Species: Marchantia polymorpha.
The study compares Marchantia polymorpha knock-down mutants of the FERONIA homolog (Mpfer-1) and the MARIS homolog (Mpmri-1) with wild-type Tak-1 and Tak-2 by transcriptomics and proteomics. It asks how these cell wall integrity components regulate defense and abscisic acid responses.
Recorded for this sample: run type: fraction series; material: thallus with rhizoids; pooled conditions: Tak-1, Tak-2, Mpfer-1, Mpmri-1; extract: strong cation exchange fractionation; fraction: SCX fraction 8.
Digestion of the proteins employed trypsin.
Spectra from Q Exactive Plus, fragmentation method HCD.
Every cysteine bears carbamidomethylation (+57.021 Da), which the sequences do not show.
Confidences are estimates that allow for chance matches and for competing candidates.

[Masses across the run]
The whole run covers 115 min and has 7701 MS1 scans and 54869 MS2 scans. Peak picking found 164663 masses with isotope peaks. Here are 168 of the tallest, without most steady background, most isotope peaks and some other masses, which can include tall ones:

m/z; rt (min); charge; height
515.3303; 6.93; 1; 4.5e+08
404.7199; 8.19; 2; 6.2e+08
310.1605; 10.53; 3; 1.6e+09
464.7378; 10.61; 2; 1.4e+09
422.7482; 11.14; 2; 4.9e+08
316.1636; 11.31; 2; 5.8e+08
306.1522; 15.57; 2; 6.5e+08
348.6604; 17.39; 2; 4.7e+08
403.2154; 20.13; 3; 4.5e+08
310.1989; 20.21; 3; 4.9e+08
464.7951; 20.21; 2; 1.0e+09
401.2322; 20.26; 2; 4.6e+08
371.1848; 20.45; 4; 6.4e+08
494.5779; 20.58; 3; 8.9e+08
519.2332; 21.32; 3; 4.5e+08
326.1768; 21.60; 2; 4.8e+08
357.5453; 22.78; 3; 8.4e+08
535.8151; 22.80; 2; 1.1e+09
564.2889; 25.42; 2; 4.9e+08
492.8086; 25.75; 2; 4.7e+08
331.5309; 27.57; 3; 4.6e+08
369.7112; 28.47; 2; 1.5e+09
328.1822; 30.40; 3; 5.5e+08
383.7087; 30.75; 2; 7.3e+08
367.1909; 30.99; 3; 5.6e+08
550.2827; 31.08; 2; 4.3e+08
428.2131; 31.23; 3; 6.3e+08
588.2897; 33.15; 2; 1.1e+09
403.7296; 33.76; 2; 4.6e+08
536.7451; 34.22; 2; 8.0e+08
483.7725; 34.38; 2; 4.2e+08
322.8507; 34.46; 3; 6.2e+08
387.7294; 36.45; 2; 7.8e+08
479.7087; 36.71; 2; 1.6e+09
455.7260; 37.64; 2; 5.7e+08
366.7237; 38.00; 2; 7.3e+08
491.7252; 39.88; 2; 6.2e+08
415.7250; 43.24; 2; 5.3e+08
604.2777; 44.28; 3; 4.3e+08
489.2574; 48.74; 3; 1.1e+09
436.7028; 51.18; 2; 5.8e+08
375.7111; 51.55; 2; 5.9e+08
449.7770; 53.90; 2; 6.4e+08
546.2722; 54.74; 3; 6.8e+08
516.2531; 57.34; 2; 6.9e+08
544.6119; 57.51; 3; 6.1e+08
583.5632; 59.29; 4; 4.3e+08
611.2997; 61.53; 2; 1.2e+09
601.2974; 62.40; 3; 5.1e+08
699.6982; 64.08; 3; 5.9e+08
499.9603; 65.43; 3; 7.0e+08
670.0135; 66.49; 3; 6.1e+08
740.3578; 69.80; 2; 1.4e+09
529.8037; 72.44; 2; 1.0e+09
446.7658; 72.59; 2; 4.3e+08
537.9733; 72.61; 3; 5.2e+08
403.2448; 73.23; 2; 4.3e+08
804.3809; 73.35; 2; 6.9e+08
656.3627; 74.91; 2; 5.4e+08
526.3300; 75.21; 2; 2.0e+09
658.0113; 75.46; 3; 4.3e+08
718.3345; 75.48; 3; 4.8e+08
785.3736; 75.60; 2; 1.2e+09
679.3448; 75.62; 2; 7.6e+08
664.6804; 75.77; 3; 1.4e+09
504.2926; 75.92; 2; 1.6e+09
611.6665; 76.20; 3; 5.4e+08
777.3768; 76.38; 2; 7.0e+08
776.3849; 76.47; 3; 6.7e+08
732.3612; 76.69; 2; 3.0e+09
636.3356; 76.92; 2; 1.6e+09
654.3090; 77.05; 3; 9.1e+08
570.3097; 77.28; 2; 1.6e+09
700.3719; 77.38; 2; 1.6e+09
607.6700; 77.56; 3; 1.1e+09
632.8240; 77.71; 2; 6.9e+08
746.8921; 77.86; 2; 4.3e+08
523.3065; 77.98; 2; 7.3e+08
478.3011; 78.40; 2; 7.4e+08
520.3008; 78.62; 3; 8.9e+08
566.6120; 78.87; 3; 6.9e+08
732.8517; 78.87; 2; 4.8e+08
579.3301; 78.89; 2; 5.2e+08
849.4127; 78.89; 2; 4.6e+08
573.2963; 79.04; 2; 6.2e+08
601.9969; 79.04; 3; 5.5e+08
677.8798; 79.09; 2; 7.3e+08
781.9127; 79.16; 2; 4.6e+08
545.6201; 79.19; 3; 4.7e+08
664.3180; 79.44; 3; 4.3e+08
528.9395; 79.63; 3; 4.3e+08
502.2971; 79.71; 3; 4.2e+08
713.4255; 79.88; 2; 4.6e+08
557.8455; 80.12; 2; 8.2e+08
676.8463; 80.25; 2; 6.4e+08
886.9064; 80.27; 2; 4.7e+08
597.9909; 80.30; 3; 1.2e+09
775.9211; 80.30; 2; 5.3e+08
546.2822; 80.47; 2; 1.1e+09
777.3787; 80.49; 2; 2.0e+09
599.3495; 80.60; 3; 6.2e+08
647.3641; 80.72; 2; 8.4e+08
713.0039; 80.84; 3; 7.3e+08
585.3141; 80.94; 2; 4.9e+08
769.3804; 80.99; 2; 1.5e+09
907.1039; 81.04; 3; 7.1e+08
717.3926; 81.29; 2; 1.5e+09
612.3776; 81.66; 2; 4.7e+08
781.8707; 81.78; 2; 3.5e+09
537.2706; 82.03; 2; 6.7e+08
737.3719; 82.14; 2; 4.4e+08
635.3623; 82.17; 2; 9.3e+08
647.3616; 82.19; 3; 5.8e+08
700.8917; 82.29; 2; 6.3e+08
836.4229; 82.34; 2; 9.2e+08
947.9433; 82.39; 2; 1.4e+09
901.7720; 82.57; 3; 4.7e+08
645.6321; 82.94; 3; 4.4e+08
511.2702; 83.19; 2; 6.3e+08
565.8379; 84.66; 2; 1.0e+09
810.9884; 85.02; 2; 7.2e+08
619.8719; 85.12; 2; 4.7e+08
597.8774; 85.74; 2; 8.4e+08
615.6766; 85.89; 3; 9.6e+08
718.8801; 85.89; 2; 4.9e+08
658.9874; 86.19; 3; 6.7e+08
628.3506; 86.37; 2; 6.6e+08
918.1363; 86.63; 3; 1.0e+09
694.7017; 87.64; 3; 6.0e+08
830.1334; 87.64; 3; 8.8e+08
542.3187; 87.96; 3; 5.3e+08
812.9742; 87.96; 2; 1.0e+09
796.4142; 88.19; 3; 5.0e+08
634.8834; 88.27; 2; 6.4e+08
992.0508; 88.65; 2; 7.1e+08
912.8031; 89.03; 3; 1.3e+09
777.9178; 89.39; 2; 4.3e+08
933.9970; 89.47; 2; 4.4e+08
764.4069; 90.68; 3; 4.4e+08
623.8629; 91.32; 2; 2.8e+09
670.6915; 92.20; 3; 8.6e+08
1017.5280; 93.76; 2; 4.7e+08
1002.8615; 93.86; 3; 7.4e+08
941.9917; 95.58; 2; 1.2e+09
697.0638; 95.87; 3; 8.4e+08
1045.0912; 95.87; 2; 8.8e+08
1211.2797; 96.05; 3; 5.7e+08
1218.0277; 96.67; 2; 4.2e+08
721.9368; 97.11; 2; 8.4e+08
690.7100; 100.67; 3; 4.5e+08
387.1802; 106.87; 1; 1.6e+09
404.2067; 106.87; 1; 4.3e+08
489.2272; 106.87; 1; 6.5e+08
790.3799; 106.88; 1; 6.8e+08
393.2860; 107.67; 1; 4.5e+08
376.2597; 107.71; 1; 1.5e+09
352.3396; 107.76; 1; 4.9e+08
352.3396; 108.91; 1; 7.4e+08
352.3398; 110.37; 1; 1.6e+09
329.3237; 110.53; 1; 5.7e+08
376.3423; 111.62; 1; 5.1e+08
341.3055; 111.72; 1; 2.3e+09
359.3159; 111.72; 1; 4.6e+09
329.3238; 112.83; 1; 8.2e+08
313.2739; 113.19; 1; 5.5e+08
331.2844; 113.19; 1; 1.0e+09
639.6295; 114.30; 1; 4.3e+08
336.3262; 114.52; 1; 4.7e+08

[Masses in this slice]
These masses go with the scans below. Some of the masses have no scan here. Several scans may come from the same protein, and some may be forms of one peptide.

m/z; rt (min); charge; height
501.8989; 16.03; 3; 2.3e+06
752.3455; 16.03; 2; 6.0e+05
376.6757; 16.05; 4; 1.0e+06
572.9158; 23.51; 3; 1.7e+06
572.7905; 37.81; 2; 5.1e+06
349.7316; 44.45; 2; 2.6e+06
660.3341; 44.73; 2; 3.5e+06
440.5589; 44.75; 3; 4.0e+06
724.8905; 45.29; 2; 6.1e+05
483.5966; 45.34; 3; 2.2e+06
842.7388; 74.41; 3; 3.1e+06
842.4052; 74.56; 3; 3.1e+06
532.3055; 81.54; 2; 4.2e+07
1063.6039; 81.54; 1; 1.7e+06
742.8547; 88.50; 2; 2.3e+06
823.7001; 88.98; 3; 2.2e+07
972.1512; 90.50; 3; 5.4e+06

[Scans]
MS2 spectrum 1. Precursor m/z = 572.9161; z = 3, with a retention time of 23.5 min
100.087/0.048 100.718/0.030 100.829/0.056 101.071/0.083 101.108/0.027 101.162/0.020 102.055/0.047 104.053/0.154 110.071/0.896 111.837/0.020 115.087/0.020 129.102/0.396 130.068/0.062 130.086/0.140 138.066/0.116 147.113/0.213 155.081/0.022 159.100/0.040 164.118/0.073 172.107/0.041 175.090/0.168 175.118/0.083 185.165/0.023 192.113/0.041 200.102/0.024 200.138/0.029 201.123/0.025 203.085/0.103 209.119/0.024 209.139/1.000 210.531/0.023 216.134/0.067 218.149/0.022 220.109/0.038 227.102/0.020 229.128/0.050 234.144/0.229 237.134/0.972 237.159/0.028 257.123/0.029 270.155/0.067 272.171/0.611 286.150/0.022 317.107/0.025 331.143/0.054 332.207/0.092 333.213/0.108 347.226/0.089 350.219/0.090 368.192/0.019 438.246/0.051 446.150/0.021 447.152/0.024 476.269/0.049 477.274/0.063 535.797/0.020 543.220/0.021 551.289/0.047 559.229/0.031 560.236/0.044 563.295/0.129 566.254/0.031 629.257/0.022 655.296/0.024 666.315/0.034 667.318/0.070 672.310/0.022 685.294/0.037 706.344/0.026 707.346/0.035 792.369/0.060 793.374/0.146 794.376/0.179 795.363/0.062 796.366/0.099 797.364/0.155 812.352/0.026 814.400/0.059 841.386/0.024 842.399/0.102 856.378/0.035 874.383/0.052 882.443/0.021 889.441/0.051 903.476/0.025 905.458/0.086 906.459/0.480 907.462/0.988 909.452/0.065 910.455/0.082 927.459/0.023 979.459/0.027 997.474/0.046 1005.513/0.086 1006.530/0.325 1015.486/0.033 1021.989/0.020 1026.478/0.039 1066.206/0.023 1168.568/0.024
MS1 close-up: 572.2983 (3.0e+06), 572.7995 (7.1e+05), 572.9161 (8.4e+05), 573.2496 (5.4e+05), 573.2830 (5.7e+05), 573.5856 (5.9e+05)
Fragment matches: none made
Candidate peptides: unknown

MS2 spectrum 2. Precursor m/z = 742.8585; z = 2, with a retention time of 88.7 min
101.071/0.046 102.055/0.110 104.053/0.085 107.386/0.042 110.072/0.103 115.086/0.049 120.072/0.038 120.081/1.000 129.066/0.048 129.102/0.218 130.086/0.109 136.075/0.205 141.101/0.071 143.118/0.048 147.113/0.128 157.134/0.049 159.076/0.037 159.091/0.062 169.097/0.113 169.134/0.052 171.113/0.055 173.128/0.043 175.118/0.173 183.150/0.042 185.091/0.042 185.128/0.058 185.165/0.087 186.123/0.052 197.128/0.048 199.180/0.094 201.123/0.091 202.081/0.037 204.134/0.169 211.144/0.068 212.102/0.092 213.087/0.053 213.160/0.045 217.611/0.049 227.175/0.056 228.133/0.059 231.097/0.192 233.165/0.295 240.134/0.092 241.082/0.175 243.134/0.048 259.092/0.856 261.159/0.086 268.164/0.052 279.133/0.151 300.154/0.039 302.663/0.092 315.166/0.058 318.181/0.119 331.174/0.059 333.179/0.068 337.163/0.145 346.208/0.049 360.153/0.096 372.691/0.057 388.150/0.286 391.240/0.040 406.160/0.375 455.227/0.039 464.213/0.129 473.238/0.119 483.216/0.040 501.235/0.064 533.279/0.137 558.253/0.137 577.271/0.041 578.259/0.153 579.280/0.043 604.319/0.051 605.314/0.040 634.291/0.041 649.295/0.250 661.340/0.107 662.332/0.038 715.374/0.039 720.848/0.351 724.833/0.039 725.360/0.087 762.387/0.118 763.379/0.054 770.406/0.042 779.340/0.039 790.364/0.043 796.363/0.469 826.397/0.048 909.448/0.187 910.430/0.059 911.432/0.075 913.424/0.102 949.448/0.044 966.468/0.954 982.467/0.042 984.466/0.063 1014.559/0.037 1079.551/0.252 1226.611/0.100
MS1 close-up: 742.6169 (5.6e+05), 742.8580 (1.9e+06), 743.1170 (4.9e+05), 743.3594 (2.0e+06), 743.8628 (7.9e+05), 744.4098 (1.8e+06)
Fragment matches:
147.113	y1
204.134	y2
333.179	y3
464.213	y4
578.259	y5
649.295	y6
796.363	y7
909.448	y8
455.227	y8(2+)
966.468	y9
1079.551	y10
1226.611	y11
259.092	b2
406.160	b3
129.102	y1-H2O
130.086	y1-NH3
186.123	y2-H2O
315.166	y3-H2O
779.340	y7-NH3
949.448	y9-NH3
241.082	b2-H2O
388.150	b3-H2O
501.235	b4-H2O
558.253	b5-H2O
102.055	a1
231.097	a2
143.118	IG-CO internal
171.113	IG internal
233.165	FI-CO internal
261.159	FI internal
318.181	FIG internal
104.053	immonium M
120.081	immonium F
Candidate peptides:
1. EEFIGLFANMEGK (high, 99%)

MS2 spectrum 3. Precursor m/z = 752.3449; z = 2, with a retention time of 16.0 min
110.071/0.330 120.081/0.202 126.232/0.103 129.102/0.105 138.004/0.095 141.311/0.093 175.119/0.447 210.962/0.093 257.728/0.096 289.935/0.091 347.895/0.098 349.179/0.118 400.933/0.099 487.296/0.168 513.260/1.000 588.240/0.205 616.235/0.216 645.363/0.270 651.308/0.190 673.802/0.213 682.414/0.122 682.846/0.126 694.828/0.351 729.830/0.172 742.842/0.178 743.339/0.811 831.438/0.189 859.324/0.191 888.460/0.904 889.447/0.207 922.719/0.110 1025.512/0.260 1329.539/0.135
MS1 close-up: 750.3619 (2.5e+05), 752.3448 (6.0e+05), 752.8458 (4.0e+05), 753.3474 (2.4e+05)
Fragment matches:
175.119	y1
487.296	y4
645.363	y6
831.438	y8
888.460	y9
1025.512	y10
513.260	y10(2+)
651.308	y12(2+)
694.828	y13(2+)
616.235	b5
859.324	b8
588.240	a5
743.339	precursor-H2O(2+)
110.071	immonium H
120.081	immonium F
Candidate peptides:
1. DSFEHGGEGTPSKR (high, 99%)

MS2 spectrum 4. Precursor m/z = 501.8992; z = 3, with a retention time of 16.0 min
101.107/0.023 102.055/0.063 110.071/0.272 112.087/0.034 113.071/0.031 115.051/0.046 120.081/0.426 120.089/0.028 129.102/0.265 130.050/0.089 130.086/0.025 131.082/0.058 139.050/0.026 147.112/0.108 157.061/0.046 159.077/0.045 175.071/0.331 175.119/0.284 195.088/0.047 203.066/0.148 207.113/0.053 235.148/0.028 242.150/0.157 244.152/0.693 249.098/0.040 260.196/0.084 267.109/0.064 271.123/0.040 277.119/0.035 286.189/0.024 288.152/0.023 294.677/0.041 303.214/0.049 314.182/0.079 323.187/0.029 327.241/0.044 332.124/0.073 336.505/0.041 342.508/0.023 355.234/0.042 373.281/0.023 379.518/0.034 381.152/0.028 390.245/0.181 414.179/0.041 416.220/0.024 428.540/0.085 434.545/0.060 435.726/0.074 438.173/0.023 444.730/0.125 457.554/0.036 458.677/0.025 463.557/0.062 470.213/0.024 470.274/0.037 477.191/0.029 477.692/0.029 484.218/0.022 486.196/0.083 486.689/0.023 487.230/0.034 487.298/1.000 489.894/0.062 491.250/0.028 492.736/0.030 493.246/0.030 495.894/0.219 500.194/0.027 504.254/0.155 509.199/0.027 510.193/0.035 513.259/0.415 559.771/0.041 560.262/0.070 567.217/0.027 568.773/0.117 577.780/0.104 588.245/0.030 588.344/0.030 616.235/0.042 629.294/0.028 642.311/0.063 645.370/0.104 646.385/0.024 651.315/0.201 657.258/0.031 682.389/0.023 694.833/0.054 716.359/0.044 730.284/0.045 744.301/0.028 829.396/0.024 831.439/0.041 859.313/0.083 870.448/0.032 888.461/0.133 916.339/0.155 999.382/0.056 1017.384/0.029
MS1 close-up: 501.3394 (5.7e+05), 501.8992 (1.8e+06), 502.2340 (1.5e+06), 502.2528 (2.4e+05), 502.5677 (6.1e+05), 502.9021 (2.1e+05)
Same neutral mass as scan 3, at another charge and at about the same time. Recurring here: that scan's y1, y4, y6, y8, y9, y10(2+), y12(2+) and y13(2+).
Fragment matches:
175.119	y1
303.214	y2
390.245	y3
487.298	y4
244.152	y4(2+)
588.344	y5
294.677	y5(2+)
645.370	y6
323.187	y6(2+)
831.439	y8
416.220	y8(2+)
888.461	y9
444.730	y9(2+)
513.259	y10(2+)
577.780	y11(2+)
651.315	y12(2+)
434.545	y12(3+)
694.833	y13(2+)
463.557	y13(3+)
203.066	b2
616.235	b5
730.284	b7
859.313	b8
916.339	b9
458.677	b9(2+)
1017.384	b10
509.199	b10(2+)
286.189	y2-NH3
470.274	y4-NH3
235.148	y4-H2O(2+)
314.182	y6-H2O(2+)
870.448	y9-H2O
435.726	y9-H2O(2+)
504.254	y10-H2O(2+)
568.773	y11-H2O(2+)
642.311	y12-H2O(2+)
332.124	b3-H2O
999.382	b10-H2O
500.194	b10-H2O(2+)
175.071	a2
495.894	precursor-H2O(3+)
115.051	GG internal
131.082	GT-CO internal
159.077	GT internal
195.088	HG internal
249.098	EH-H2O internal
267.109	EH internal
277.119	FE internal
381.152	EHGG internal
414.179	FEH internal
101.107	immonium K
102.055	immonium E
110.071	immonium H
112.087	immonium R-NH3
120.081	immonium F
Candidate peptides:
1. DSFEHGGEGTPSKR (high, 99%)

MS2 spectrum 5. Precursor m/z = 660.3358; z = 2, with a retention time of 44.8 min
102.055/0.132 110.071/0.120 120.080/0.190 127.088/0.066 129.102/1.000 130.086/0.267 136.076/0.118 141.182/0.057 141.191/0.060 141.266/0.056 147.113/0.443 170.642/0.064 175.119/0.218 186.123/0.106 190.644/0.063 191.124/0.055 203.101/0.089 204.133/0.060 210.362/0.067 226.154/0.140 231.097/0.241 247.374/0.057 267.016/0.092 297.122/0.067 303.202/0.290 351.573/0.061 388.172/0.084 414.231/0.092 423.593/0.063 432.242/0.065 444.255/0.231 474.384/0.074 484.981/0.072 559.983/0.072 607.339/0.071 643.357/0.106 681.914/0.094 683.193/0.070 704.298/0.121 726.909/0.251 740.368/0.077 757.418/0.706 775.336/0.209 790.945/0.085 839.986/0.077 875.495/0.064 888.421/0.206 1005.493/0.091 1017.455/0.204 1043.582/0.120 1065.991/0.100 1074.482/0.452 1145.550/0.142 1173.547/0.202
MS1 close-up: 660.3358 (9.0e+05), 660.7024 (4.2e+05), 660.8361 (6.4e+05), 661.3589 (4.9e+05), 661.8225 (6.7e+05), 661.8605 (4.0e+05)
Fragment matches:
147.113	y1
303.202	y3
432.242	y4
1005.493	y9
704.298	b6
775.336	b7
388.172	b7(2+)
888.421	b8
1017.455	b9
1074.482	b10
1173.547	b11
129.102	y1-H2O
130.086	y1-NH3
414.231	y4-H2O
1145.550	a11
102.055	immonium E
Candidate peptides:
1. SRAEMEALEGVK (high, 99%)

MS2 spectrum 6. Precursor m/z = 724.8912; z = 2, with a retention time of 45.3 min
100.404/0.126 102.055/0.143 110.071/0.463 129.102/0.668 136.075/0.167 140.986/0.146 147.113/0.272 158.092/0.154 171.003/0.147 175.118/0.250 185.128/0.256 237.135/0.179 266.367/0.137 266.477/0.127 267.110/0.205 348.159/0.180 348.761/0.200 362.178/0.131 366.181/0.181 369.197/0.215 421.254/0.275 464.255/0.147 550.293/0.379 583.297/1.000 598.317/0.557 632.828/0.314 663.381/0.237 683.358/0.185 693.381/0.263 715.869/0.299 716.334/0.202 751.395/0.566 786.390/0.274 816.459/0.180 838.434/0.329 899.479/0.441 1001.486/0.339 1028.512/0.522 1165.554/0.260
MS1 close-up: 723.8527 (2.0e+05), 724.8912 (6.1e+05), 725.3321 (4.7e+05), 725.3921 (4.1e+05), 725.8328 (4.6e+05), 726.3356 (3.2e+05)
Fragment matches:
147.113	y1
598.317	y6
786.390	y8
899.479	y9
1028.512	y10
583.297	y11(2+)
632.828	y12(2+)
185.128	b2
421.254	b4
550.293	b5
663.381	b6
129.102	y1-H2O
237.135	VH internal
267.110	HE internal
102.055	immonium E
110.071	immonium H
Candidate peptides:
1. ALVHELSTPPEGAK (high, 99%)
Apparently also in the isolation window: EATM[Oxidation]YSPVWHGR (2+), giving y1 175.118, y3 369.197, y6 751.395, y7 838.434, y8 1001.486

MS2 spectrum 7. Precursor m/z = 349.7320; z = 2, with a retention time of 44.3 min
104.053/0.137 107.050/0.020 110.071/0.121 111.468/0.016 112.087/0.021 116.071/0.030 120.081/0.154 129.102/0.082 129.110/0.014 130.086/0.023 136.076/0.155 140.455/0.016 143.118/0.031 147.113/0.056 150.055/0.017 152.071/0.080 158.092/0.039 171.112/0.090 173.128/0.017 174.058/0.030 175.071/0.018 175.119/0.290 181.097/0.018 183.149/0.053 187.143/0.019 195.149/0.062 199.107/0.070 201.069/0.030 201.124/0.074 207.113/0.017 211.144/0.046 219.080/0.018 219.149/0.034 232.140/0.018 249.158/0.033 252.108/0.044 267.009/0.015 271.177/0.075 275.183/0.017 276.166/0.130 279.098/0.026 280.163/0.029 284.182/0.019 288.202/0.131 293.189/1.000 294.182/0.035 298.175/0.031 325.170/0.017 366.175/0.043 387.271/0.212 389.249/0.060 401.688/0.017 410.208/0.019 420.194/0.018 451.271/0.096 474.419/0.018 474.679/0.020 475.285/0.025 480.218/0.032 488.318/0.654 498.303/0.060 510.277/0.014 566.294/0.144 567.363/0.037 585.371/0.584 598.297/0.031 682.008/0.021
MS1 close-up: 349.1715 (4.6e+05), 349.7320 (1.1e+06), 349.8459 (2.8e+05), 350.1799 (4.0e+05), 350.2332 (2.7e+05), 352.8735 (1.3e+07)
Fragment matches: none made
Candidate peptides: no reliable match

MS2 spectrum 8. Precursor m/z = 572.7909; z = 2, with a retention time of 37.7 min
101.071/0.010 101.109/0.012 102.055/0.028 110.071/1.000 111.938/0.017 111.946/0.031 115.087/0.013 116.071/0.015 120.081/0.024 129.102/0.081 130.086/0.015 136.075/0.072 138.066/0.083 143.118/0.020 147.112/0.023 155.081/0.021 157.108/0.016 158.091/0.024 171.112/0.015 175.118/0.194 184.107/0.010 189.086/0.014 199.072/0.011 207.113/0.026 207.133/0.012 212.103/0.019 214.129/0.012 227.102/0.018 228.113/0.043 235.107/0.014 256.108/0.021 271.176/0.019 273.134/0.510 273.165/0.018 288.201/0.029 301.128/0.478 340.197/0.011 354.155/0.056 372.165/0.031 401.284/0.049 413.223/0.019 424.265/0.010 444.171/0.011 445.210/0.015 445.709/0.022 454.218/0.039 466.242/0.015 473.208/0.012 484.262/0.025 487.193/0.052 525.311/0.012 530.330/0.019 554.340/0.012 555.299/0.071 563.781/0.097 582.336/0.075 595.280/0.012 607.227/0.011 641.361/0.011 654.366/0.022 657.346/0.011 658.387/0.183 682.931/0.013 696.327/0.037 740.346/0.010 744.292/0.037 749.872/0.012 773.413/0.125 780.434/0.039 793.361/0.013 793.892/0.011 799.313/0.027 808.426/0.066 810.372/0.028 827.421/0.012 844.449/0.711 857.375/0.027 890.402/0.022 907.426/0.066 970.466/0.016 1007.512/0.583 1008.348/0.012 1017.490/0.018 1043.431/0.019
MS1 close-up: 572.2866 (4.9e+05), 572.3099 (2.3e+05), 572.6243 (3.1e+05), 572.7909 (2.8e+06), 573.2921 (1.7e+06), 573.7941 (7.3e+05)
Fragment matches:
175.118	y1
288.201	y2
401.284	y3
530.330	y4
658.387	y5
773.413	y6
844.449	y7
1007.512	y8
301.128	b2
372.165	b3
487.193	b4
744.292	b6
857.375	b7
970.466	b8
157.108	y1-H2O
158.091	y1-NH3
271.176	y2-NH3
641.361	y5-NH3
827.421	y7-NH3
354.155	b3-H2O
273.134	a2
563.781	precursor-H2O(2+)
207.113	YA-CO internal
235.107	YA internal
444.171	ADQE internal
101.071	immonium Q
102.055	immonium E
110.071	immonium H
136.075	immonium Y
Candidate peptides:
1. HYADQELLR (high, 99%)

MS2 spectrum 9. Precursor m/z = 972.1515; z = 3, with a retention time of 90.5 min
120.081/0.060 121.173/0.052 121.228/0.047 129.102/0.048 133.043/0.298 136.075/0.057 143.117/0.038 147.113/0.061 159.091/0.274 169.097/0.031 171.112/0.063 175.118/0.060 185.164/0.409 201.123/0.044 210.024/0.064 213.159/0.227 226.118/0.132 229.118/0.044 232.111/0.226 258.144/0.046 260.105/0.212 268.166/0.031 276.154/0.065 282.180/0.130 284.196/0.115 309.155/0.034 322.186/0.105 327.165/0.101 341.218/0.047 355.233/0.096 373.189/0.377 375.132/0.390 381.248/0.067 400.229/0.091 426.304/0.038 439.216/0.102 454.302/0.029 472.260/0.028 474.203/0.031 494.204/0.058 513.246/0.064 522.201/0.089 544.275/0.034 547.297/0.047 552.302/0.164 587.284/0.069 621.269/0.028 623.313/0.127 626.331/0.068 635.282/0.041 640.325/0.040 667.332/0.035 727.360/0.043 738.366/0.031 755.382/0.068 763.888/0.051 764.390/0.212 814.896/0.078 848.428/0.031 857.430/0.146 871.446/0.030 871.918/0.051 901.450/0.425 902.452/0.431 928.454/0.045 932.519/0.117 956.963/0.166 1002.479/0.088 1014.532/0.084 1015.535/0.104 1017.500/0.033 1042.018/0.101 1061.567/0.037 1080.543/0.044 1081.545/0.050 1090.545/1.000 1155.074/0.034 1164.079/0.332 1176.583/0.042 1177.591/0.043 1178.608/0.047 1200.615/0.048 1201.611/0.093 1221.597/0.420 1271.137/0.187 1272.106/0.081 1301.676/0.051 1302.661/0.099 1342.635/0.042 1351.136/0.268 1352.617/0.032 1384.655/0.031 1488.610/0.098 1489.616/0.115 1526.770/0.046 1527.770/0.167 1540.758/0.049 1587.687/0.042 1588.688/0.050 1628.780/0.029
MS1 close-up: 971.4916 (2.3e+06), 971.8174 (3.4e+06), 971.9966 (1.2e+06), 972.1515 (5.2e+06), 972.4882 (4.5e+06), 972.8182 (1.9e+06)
Fragment matches:
147.113	y1
276.154	y2
439.216	y3
552.302	y4
667.332	y5
738.366	y6
1002.479	y8
1384.655	y12
1540.758	y13
871.918	y15(2+)
928.454	y16(2+)
956.963	y17(2+)
1042.018	y19(2+)
1090.545	y20(2+)
1164.079	y21(2+)
1221.597	y22(2+)
1271.137	y23(2+)
1351.136	y24(2+)
213.159	b2
373.189	b3
472.260	b4
587.284	b5
129.102	y1-H2O
258.144	y2-H2O
1081.545	y20-H2O(2+)
1155.074	y21-H2O(2+)
1342.635	y24-NH3(2+)
185.164	a2
143.117	GL-CO internal
171.112	GL internal
201.123	LS internal
229.118	ID internal
232.111	VC-CO internal
260.105	VC internal
268.166	PGL internal
284.196	LGL internal
341.218	GLGL internal
375.132	CVD internal
474.203	VCVD internal
522.201	CVDF internal
120.081	immonium F
133.043	immonium C(cam)
136.075	immonium Y
Candidate peptides:
1. IVCVDFPGLGLSDRPGIDYTADLYEK with an M+1 precursor (high, 99%)

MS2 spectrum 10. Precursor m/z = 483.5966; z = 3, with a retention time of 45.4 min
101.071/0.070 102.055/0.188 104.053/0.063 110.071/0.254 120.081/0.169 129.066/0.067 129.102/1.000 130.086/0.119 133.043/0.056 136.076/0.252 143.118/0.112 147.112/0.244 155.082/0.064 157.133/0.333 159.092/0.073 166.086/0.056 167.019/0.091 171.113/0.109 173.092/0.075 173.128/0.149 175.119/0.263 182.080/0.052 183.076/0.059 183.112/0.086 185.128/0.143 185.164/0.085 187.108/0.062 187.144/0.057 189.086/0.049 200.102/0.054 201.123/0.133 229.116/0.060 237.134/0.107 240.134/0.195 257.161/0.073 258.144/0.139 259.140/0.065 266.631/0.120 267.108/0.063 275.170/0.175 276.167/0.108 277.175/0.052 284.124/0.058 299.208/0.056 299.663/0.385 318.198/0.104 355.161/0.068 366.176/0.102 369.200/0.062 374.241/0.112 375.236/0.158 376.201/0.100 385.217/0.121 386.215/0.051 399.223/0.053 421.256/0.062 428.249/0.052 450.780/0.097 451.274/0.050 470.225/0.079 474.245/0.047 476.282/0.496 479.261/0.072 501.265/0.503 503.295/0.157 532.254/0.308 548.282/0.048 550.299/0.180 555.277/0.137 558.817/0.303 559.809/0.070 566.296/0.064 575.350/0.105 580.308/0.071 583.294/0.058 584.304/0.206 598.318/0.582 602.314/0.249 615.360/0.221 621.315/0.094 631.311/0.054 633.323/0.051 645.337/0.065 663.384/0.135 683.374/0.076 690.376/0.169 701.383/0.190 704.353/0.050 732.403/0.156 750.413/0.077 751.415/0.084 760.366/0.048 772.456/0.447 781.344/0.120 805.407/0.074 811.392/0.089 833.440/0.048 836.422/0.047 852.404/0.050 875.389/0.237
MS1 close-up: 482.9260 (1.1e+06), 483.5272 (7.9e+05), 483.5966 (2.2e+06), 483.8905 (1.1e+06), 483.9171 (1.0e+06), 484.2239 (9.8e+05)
The same neutral mass as scan 6, in a different charge state and at about the same time. Recurring here: scan 6's b2, b4, b5, b6, y1, y6 and y11(2+).
Fragment matches:
147.112	y1
275.170	y3
501.265	y5
598.318	y6
299.663	y6(2+)
583.294	y11(2+)
185.128	b2
421.256	b4
550.299	b5
663.384	b6
750.413	b7
129.102	y1-H2O
130.086	y1-NH3
201.123	y2-NH3
257.161	y3-H2O
258.144	y3-NH3
580.308	y6-H2O
732.403	b7-H2O
157.133	a2
284.124	PEG internal
355.161	PEGA internal
366.176	VHE internal
399.223	LSTP internal
479.261	LVHE internal
102.055	immonium E
110.071	immonium H
Candidate peptides:
1. ALVHELSTPPEGAK (high, 99%)
Apparently also in the isolation window: RVEM[Oxidation]LDDVTVTR (3+), giving y1 175.119, y2 276.167, y3 375.236, b3 385.217, y4 476.282, b4 532.254, y5 575.350, b5 645.337, y6 690.376, b6 760.366, y7 805.407, b7 875.389

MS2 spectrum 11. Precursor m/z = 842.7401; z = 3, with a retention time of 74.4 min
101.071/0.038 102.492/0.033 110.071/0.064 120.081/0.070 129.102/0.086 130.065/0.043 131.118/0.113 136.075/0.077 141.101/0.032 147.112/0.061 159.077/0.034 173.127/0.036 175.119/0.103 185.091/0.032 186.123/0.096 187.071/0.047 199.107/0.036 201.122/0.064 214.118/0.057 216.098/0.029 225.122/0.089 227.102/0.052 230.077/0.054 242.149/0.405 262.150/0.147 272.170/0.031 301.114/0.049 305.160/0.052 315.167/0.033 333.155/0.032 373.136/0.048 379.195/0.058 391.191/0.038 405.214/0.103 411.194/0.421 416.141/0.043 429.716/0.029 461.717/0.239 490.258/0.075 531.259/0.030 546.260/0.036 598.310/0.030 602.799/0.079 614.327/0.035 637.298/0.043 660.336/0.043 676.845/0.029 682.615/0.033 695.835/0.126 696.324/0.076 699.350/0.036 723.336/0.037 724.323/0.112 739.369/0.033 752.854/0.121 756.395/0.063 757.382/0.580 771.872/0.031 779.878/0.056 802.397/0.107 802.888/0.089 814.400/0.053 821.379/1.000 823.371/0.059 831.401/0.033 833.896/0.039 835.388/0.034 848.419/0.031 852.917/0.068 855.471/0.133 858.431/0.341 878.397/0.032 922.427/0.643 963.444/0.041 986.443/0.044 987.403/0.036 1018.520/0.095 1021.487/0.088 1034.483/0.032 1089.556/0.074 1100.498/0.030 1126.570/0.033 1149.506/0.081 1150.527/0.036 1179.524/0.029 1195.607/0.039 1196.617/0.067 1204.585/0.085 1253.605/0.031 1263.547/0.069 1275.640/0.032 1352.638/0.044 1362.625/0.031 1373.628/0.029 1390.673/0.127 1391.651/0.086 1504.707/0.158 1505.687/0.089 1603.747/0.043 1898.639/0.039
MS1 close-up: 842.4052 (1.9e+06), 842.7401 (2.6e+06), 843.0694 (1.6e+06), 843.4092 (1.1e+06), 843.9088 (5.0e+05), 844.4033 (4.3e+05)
Fragment matches:
175.119	y1
262.150	y2
391.191	y3
490.258	y4
637.298	y5
724.323	y6
821.379	y7
411.194	y7(2+)
922.427	y8
461.717	y8(2+)
1021.487	y9
242.149	b2
405.214	b3
756.395	b6
855.471	b7
1018.520	b8
1089.556	b9
1204.585	b10
602.799	b10(2+)
1275.640	b11
1390.673	b12
695.835	b12(2+)
1504.707	b13
752.854	b13(2+)
1603.747	b14
802.397	b14(2+)
852.917	b15(2+)
757.382	y7-CH4SO
379.195	y7-CH4SO(2+)
858.431	y8-CH4SO
429.716	y8-CH4SO(2+)
225.122	b2-NH3
739.369	b6-NH3
1373.628	b12-NH3
159.077	AD-CO internal
173.127	VT-CO internal
185.091	PS internal
186.123	NV-CO internal
187.071	AD internal
199.107	TP internal
201.122	VT internal
214.118	NV internal
230.077	DN internal
301.114	ADN internal
315.167	NVT internal
373.136	ADAD internal
416.141	DADN internal
101.071	immonium Q
110.071	immonium H
136.075	immonium Y
Candidate peptides:
1. LQYLTHVYADADNVTPSM[Oxidation]VESR with an M+1 precursor (high, 99%)

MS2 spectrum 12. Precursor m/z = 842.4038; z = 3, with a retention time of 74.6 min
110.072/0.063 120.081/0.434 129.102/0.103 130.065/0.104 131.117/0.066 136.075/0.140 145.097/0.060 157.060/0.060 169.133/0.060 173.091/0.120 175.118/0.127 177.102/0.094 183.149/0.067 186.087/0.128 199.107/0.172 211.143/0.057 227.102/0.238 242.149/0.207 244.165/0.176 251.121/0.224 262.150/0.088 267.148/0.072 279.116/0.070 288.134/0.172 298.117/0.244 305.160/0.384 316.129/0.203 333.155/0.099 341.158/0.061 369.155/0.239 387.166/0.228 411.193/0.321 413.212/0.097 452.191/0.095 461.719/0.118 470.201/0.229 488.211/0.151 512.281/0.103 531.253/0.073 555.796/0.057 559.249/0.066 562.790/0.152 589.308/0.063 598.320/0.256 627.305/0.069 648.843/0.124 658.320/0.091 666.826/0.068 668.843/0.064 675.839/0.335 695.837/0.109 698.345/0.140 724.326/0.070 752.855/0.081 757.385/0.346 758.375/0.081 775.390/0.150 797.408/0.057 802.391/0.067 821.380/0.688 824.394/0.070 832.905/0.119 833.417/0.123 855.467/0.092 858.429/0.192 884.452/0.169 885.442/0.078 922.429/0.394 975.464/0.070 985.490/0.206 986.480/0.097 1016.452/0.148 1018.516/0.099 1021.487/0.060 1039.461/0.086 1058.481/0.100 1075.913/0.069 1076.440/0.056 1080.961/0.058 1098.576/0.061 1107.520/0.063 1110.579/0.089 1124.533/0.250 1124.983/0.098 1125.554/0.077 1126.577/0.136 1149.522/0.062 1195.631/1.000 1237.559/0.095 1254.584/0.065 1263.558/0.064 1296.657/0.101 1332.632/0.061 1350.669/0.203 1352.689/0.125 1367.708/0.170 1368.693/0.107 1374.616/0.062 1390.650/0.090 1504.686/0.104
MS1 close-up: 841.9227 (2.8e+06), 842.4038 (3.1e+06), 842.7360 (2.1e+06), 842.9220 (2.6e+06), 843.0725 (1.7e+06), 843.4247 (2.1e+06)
Fragment matches:
175.118	y1
262.150	y2
724.326	y6
821.380	y7
411.193	y7(2+)
922.429	y8
461.719	y8(2+)
1021.487	y9
242.149	b2
855.467	b7
1018.516	b8
1390.650	b12
695.837	b12(2+)
1504.686	b13
752.855	b13(2+)
802.391	b14(2+)
757.385	y7-CH4SO
858.429	y8-CH4SO
110.072	immonium H
136.075	immonium Y
Candidate peptides:
1. LQYLTHVYADADNVTPSM[Oxidation]VESR (fairly high, 90%)

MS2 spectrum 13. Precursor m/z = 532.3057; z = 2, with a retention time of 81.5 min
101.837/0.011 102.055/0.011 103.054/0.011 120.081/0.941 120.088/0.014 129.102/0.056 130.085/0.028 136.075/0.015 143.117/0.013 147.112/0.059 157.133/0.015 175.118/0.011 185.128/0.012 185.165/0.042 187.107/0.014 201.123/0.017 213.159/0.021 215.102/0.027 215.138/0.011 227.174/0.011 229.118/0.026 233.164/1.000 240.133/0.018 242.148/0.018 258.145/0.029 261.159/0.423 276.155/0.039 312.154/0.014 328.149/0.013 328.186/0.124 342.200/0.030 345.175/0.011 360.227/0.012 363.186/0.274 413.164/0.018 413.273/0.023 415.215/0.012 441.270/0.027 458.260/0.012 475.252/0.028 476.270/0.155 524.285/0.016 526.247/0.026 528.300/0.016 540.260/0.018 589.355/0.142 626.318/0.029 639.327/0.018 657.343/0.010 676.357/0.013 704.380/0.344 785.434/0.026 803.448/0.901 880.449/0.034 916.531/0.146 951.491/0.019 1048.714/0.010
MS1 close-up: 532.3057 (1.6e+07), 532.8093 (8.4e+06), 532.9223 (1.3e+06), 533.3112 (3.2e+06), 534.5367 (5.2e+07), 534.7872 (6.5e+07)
Fragment matches:
147.112	y1
276.155	y2
363.186	y3
476.270	y4
589.355	y5
704.380	y6
803.448	y7
916.531	y8
261.159	b2
360.227	b3
475.252	b4
129.102	y1-H2O
130.085	y1-NH3
258.145	y2-H2O
345.175	y3-H2O
458.260	y4-H2O
785.434	y7-H2O
233.164	a2
185.165	LV-CO internal
187.107	VD-CO internal
201.123	IS internal
213.159	LV internal
215.102	VD internal
227.174	II internal
229.118	DI internal
328.186	LVD internal
342.200	DII internal
441.270	LVDI internal
102.055	immonium E
120.081	immonium F
Candidate peptides:
1. FLVDIISEK (high, 99%)

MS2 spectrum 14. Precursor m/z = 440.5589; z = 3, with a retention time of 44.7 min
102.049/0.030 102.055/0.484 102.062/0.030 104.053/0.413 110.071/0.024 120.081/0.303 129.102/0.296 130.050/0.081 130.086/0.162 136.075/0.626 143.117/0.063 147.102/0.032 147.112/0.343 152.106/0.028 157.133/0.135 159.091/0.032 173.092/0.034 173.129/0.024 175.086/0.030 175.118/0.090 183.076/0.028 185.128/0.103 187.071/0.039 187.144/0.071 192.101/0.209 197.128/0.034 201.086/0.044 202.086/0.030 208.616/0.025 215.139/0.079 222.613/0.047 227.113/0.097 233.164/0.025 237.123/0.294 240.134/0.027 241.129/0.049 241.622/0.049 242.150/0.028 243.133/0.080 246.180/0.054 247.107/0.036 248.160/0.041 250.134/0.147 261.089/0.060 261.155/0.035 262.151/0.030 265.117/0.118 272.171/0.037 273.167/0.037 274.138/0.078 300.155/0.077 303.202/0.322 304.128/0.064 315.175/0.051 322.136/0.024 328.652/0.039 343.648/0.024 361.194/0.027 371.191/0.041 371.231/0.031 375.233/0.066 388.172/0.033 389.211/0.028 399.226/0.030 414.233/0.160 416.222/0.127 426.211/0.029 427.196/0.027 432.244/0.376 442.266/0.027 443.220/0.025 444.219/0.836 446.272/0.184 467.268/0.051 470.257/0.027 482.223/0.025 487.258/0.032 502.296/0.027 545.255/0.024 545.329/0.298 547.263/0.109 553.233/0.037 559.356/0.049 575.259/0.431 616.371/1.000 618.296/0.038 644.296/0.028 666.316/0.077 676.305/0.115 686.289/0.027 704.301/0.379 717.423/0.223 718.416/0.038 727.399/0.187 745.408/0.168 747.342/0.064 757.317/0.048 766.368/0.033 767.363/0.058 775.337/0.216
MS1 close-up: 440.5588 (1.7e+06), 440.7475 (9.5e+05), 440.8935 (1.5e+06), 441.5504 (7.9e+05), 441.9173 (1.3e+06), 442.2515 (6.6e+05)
Same neutral mass as scan 5, at another charge and at about the same time. Recurring here: that scan's b6, b7, b7(2+), y1, y3 and y4.
Fragment matches:
147.112	y1
246.180	y2
303.202	y3
152.106	y3(2+)
432.244	y4
545.329	y5
273.167	y5(2+)
745.408	y7
315.175	b3
444.219	b4
222.613	b4(2+)
575.259	b5
704.301	b6
775.337	b7
388.172	b7(2+)
129.102	y1-H2O
130.086	y1-NH3
414.233	y4-H2O
727.399	y7-H2O
227.113	b2-NH3
426.211	b4-H2O
427.196	b4-NH3
686.289	b6-H2O
343.648	b6-H2O(2+)
416.222	a4
547.263	a5
676.305	a6
747.342	a7
157.133	AL-CO internal
173.092	AE-CO internal
183.076	AE-H2O internal
185.128	AL internal
187.071	EG internal
201.086	AE internal
215.139	LE-CO internal
243.133	LE internal
261.089	EM internal
300.155	LEG internal
371.191	ALEG internal
102.055	immonium E
104.053	immonium M
Candidate peptides:
1. SRAEMEALEGVK (high, 99%)

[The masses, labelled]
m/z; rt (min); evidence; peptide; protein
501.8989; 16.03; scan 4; DSFEHGGEGTPSKR; ABC transporter domain-containing protein (A0A176W2H0)
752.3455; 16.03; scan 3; DSFEHGGEGTPSKR; ABC transporter domain-containing protein (A0A176W2H0)
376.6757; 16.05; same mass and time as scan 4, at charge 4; DSFEHGGEGTPSKR; ABC transporter domain-containing protein (A0A176W2H0)
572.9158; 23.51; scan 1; unknown; -
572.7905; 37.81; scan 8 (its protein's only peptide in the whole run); HYADQELLR; Voltage-gated hydrogen channel 1 (A0AAF6BNG2) (rests on one peptide)
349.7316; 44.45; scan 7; unknown; -
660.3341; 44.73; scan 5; SRAEMEALEGVK; AB hydrolase-1 domain-containing protein (A0A176VLS5)
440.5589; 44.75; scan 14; SRAEMEALEGVK; AB hydrolase-1 domain-containing protein (A0A176VLS5)
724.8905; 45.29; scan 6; ALVHELSTPPEGAK; ABC transporter domain-containing protein (A0A176W2H0)
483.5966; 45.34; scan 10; ALVHELSTPPEGAK; ABC transporter domain-containing protein (A0A176W2H0)
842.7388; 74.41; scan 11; LQYLTHVYADADNVTPSM[Oxidation]VESR with an M+1 precursor; AB hydrolase-1 domain-containing protein (A0A176VLS5)
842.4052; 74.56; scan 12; LQYLTHVYADADNVTPSM[Oxidation]VESR; AB hydrolase-1 domain-containing protein (A0A176VLS5)
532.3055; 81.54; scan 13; FLVDIISEK; AB hydrolase-1 domain-containing protein (A0A176VLS5)
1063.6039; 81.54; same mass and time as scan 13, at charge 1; FLVDIISEK; AB hydrolase-1 domain-containing protein (A0A176VLS5)
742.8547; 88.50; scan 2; EEFIGLFANMEGK; AB hydrolase-1 domain-containing protein (A0A176VLS5)
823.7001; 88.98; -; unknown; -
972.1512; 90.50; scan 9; IVCVDFPGLGLSDRPGIDYTADLYEK with an M+1 precursor; AB hydrolase-1 domain-containing protein (A0A176VLS5)

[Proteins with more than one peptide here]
- Scans 2, 5, 9, 11, 12, 13 and 14: 5 peptides of AB hydrolase-1 domain-containing protein (AXG93_3988s1140, A0A176VLS5). These scans cover residues 159-193, 285-306, 334-346 and 361-372 of its 406 residues.
- Scans 3, 4, 6 and 10: 2 peptides of ABC transporter domain-containing protein (AXG93_473s1180, A0A176W2H0). These scans cover residues 892-905 and 1214-1227 of its 1517 residues.